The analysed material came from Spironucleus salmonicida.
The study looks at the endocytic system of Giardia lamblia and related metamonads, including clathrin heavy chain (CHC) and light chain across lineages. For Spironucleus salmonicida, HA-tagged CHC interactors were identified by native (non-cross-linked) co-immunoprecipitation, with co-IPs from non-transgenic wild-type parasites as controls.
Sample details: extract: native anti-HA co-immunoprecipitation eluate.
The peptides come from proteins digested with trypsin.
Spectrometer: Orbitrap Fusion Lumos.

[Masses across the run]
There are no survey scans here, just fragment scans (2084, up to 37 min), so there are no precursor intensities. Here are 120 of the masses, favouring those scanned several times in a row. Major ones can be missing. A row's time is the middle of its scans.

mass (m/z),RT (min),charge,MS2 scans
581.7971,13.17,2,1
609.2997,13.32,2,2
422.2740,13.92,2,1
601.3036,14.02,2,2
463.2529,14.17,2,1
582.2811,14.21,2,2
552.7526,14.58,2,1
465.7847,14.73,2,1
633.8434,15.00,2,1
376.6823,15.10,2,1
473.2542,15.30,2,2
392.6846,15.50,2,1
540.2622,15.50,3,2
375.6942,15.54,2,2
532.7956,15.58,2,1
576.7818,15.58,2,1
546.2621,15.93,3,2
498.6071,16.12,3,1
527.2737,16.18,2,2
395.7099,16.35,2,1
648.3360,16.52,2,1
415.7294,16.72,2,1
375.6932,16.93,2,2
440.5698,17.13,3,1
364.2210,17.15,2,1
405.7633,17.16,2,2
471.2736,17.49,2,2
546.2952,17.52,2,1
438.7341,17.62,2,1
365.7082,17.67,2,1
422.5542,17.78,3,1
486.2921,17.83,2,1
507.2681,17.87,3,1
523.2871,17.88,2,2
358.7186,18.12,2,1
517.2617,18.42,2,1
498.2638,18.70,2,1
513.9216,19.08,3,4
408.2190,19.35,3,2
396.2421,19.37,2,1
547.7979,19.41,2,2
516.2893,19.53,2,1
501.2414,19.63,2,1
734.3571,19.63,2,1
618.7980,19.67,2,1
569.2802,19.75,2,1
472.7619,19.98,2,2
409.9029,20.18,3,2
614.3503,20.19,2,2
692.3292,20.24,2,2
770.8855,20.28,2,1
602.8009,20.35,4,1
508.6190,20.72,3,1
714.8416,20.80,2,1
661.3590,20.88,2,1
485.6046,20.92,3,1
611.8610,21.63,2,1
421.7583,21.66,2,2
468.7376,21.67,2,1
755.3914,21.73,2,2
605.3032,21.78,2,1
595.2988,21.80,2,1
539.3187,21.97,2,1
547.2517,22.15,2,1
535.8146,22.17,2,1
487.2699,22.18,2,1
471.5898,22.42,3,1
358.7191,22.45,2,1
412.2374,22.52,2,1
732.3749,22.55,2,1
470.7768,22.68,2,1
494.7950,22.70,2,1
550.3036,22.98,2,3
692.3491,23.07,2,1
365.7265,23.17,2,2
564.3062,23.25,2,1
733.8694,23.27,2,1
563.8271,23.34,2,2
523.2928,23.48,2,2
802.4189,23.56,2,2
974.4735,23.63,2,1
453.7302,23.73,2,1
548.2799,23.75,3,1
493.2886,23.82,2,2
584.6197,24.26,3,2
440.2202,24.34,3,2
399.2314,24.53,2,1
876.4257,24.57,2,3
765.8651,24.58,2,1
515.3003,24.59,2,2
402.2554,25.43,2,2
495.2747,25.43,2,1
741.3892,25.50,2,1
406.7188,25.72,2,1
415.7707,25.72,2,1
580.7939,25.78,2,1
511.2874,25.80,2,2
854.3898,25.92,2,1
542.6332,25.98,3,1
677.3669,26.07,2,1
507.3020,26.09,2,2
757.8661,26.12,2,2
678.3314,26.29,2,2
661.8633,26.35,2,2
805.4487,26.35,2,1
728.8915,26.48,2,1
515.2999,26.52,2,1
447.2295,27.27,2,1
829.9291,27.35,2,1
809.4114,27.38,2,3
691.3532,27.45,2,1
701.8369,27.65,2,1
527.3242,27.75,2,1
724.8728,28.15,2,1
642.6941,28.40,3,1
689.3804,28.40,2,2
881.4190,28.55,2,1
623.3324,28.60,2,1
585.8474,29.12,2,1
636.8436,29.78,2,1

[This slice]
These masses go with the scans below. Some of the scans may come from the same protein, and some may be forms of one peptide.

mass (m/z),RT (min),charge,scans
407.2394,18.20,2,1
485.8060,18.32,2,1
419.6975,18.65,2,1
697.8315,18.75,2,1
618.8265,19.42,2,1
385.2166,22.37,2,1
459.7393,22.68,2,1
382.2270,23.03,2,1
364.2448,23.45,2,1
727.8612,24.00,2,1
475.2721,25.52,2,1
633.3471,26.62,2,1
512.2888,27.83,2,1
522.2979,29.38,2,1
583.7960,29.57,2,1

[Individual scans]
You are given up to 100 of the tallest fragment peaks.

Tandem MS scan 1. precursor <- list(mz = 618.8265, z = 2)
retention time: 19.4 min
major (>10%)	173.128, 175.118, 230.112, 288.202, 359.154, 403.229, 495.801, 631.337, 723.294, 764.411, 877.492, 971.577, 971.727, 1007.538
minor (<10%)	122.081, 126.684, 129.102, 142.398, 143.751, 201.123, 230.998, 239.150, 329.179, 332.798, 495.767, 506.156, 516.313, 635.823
Peptide: no reliable match

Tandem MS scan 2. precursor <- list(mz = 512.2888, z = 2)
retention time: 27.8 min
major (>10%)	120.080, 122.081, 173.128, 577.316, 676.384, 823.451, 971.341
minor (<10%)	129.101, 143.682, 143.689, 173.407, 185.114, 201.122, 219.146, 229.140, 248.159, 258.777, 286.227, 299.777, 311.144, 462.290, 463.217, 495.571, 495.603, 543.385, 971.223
Peptide: SLFVDTLTK
Conf.: very strong
Source protein: FYVE zinc finger domain-containing protein (SS50377_16305, V6LJV0)
Peak labels:
imm F: 120.080
y1-H2O: 129.101
a2: 173.128
b2: 201.122
y2: 248.159
y4: 462.290
FVDT internal: 463.217
y5: 577.316
y6: 676.384
y7: 823.451

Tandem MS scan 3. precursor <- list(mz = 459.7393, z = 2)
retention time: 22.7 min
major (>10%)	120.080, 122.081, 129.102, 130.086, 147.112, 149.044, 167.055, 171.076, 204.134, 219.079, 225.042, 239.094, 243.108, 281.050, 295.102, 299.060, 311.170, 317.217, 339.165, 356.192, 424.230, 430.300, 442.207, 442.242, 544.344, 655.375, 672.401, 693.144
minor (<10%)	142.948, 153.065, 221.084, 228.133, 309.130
Peptide: DMQNLIGK
Conf.: very strong
Source protein: non-specific serine/threonine protein kinase (SS50377_14659, V6LLK1)
Peak labels:
y1-H2O: 129.102
y1-NH3: 130.086
y1: 147.112
y2: 204.134
a2: 219.079
NL internal: 228.133
QN internal: 243.108
y3: 317.217
QNL internal: 356.192
y4: 430.300
y5: 544.344
y6-NH3: 655.375
y6: 672.401

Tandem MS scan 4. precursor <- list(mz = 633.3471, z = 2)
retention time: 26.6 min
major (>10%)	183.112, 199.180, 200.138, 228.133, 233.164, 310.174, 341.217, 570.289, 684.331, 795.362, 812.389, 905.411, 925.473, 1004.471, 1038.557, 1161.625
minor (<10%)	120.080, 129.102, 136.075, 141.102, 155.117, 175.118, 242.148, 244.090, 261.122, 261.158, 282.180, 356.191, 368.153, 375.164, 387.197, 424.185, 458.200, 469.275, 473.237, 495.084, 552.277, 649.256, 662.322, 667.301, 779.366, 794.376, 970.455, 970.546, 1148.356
Peptide: NLIIQNPYYK
Conf.: very strong
Source protein: FAD/FMN dependent oxidoreductase (SS50377_16942, V6LG63)
Peak labels:
y1-H2O: 129.102
imm Y: 136.075
a2: 200.138
b2: 228.133
IQ internal: 242.148
PY internal: 261.122
y2: 310.174
b3: 341.217
IQN internal: 356.191
NPY internal: 375.164
PYY internal: 424.185
IIQN internal: 469.275
y3: 473.237
y4-H2O: 552.277
y4: 570.289
y5-NH3: 667.301
y5: 684.331
y6-NH3: 795.362
y6: 812.389
y7: 925.473
y8: 1038.557

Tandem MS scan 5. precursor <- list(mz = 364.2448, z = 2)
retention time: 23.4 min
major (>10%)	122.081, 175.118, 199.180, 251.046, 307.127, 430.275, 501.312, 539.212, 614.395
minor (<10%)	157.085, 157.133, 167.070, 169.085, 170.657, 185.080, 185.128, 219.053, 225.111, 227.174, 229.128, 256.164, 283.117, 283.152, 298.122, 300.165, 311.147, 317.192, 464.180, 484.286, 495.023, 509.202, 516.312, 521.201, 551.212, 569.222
Peptide: LLAIAAR
Conf.: strong
Source protein: Dynein heavy chain (SS50377_25385, A0A9P8LRZ3)
Peak labels:
LA-CO internal: 157.133
y1: 175.118
LA internal: 185.128
a2: 199.180
b2: 227.174
y2-NH3: 229.128
AIA internal: 256.164
y3-NH3: 300.165
y3: 317.192
y4: 430.275
y5-NH3: 484.286
y5: 501.312
y6: 614.395

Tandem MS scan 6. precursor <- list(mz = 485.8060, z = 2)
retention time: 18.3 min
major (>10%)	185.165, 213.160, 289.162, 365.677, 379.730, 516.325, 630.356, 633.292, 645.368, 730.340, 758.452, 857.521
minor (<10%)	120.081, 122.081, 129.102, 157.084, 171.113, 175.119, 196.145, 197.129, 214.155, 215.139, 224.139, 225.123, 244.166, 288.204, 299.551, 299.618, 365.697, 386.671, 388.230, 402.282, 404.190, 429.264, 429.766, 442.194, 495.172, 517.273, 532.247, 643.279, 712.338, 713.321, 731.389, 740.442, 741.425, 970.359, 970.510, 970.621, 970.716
Peptide: LVLENVRK
Conf.: very strong
Source protein: FAD/FMN dependent oxidoreductase (SS50377_16942, V6LG63)
Peak labels:
y1-H2O: 129.102
a2: 185.165
b2: 213.160
y6^2: 379.730
y3: 402.282
y7^2: 429.264
y4: 516.325
y5: 645.368
y6-H2O: 740.442
y6-NH3: 741.425
y6: 758.452
y7: 857.521

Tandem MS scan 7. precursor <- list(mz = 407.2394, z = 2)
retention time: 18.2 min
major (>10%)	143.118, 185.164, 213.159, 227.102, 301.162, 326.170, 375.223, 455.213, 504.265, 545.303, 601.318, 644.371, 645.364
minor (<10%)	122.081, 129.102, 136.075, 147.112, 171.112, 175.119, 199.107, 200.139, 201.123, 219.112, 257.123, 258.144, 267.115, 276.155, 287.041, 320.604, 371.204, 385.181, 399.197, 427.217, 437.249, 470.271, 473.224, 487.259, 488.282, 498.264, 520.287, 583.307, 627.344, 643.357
Peptide: LVPEVEK
Conf.: very strong
Source protein: Uncharacterized protein (SS50377_13180, V6LSW0)
Peak labels:
y1-H2O: 129.102
y1: 147.112
a2: 185.164
PE-CO internal: 199.107
b2: 213.159
PE internal: 227.102
y2-H2O: 258.144
y2: 276.155
y5^2: 301.162
VPE internal: 326.170
y3: 375.223
PEVE internal: 455.213
y4: 504.265
y5-H2O: 583.307
y5: 601.318

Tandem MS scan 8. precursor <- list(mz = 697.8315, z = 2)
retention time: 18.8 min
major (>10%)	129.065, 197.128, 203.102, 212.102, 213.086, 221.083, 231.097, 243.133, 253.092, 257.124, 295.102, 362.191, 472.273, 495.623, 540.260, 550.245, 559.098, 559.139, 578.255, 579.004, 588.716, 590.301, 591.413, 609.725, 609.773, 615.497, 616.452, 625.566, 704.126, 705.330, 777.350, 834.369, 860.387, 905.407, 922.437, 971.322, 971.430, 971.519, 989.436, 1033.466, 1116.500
Peptide: GAQPVHDEAQTEL
Conf.: very strong
Source protein: Uncharacterized protein (SS50377_15184, V6LKK9)
Peak labels:
b2: 129.065
y2-H2O: 243.133
b3: 257.124
y3: 362.191
PVHDE internal: 578.255
b6: 590.301
b7: 705.330
b8: 834.369
b9: 905.407
b10: 1033.466
b11-H2O: 1116.500

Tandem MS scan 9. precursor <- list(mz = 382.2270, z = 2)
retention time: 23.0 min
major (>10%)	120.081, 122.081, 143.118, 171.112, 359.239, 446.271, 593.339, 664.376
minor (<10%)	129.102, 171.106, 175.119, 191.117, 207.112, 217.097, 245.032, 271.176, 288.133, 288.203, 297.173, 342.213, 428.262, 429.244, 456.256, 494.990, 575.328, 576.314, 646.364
Peptide: FAVSALR
Conf.: very strong
Source protein: DNA helicase (SS50377_16544, V6LRV1)
Peak labels:
imm F: 120.081
y1: 175.119
a2: 191.117
y2-NH3: 271.176
y2: 288.203
y3-NH3: 342.213
y3: 359.239
y4-H2O: 428.262
y4-NH3: 429.244
y4: 446.271

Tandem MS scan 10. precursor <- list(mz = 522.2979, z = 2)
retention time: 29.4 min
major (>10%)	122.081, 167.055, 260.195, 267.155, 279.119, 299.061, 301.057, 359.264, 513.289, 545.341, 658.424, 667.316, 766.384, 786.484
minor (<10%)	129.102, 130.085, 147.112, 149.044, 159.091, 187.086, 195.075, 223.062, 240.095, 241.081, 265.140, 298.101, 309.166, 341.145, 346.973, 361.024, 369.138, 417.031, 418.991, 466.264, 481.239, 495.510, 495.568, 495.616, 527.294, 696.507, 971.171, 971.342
Peptide: QEGALWVLK
Conf.: very strong
Source protein: FYVE zinc finger domain-containing protein (SS50377_16305, V6LJV0)
Peak labels:
y1-H2O: 129.102
y1-NH3: 130.085
y1: 147.112
imm W: 159.091
b2-H2O: 240.095
b2-NH3: 241.081
y2: 260.195
b3-NH3: 298.101
y3: 359.264
b4-NH3: 369.138
b5-H2O: 481.239
precursor-H2O^2: 513.289
y4: 545.341
y5: 658.424
b6-H2O: 667.316
b7-H2O: 766.384
y7: 786.484

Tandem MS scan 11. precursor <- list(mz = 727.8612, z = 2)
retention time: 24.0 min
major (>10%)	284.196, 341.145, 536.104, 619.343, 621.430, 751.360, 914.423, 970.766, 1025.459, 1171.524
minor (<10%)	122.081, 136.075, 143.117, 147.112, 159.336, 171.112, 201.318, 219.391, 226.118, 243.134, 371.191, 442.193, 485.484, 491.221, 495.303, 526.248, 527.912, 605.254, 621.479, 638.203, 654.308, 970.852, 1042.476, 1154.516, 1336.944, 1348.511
Peptide: GLLEQYPQDTYK
Conf.: very strong
Source protein: FYVE zinc finger domain-containing protein (SS50377_16305, V6LJV0)
Peak labels:
imm Y: 136.075
a2: 143.117
y1: 147.112
b2: 171.112
PQ internal: 226.118
LE internal: 243.134
b3: 284.196
PQD internal: 341.145
LEQ internal: 371.191
PQDT internal: 442.193
y4: 526.248
PQDTY internal: 605.254
y5: 654.308
y6: 751.360
y7: 914.423
y8-NH3: 1025.459
y8: 1042.476
y9: 1171.524

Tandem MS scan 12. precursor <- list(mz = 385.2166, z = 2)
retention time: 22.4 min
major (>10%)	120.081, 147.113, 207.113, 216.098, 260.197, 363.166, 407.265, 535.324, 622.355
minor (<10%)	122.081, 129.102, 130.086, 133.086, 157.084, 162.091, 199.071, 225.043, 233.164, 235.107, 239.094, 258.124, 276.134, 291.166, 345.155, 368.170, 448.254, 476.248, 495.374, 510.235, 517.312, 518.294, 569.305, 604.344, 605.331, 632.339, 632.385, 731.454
Peptide: no peptide assigned

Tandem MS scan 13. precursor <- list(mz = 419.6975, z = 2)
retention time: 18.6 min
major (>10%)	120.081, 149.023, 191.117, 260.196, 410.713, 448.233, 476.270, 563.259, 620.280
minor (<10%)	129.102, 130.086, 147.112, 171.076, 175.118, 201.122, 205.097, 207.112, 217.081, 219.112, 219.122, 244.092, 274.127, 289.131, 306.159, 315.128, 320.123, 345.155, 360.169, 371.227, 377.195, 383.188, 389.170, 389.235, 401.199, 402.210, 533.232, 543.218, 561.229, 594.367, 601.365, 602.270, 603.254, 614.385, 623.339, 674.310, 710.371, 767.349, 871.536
Peptide: AFGDAAMR
Conf.: very strong
Source protein: FAD/FMN dependent oxidoreductase (SS50377_16942, V6LG63)
Peak labels:
imm F: 120.081
y1: 175.118
a2: 191.117
FG internal: 205.097
b2: 219.112
GDA internal: 244.092
y2-NH3: 289.131
y2: 306.159
GDAA internal: 315.128
FGD internal: 320.123
y3-NH3: 360.169
y3: 377.195
y4: 448.233
b6: 533.232
y5: 563.259
y6-H2O: 602.270
y6-NH3: 603.254
y6: 620.280
y7: 767.349

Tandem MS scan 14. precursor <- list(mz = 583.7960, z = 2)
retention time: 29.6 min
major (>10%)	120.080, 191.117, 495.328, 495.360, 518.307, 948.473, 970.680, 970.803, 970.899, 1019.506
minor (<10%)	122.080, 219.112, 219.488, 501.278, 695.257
Peptide: FASDLDPFVR
Conf.: strong
Source protein: Beta adaptin (SS50377_16525, V6LGQ5)
Peak labels:
imm F: 120.080
a2: 191.117
b2: 219.112
y4-NH3: 501.278
y4: 518.307
y8: 948.473
y9: 1019.506

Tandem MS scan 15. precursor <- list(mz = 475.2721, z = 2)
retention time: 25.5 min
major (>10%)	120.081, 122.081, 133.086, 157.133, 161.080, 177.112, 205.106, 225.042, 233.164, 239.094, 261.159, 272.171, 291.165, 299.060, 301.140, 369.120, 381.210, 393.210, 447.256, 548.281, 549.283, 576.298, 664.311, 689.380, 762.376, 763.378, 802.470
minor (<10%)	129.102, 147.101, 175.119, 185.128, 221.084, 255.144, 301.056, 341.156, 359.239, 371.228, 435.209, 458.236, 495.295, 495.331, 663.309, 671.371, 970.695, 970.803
Peptide: FILEGVGSK
Conf.: strong
Source protein: Uncharacterized protein (SS50377_15184, V6LKK9)
Peak labels:
imm F: 120.081
y1-H2O: 129.102
a2: 233.164
b2: 261.159
y3: 291.165
y5: 447.256
y6: 576.298
y7-H2O: 671.371
y7: 689.380
y8: 802.470

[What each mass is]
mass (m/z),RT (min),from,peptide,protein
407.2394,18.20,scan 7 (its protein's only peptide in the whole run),LVPEVEK,Uncharacterized protein (V6LSW0) (rests on one peptide)
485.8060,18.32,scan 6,LVLENVRK,FAD/FMN dependent oxidoreductase (V6LG63)
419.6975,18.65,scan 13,AFGDAAMR,FAD/FMN dependent oxidoreductase (V6LG63)
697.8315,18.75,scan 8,GAQPVHDEAQTEL,Uncharacterized protein (V6LKK9)
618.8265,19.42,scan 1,not assigned,-
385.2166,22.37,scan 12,not assigned,-
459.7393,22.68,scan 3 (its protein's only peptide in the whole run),DMQNLIGK,non-specific serine/threonine protein kinase (V6LLK1) (rests on one peptide)
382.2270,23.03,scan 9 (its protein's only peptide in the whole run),FAVSALR,DNA helicase (V6LRV1) (rests on one peptide)
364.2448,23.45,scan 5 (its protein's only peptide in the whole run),LLAIAAR,Dynein heavy chain (A0A9P8LRZ3) (rests on one peptide)
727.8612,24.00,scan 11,GLLEQYPQDTYK,FYVE zinc finger domain-containing protein (V6LJV0)
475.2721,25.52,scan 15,FILEGVGSK,Uncharacterized protein (V6LKK9)
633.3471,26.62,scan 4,NLIIQNPYYK,FAD/FMN dependent oxidoreductase (V6LG63)
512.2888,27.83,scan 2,SLFVDTLTK,FYVE zinc finger domain-containing protein (V6LJV0)
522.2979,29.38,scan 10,QEGALWVLK,FYVE zinc finger domain-containing protein (V6LJV0)
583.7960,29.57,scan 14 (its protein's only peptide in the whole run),FASDLDPFVR,Beta adaptin (V6LGQ5) (rests on one peptide)

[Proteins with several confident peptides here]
- Scans 2, 10 and 11: 3 peptides of FYVE zinc finger domain-containing protein (SS50377_16305, V6LJV0). These scans cover residues 244-252, 434-445 and 455-463 of its 502 residues.
- Scans 4, 6 and 13: 3 peptides of FAD/FMN dependent oxidoreductase (SS50377_16942, V6LG63). These scans cover residues 7-16, 128-135 and 179-186 of its 327 residues.
- Scans 8 and 15: 2 peptides of Uncharacterized protein (SS50377_15184, V6LKK9). These scans cover residues 192-200 and 368-380 of its 380 residues.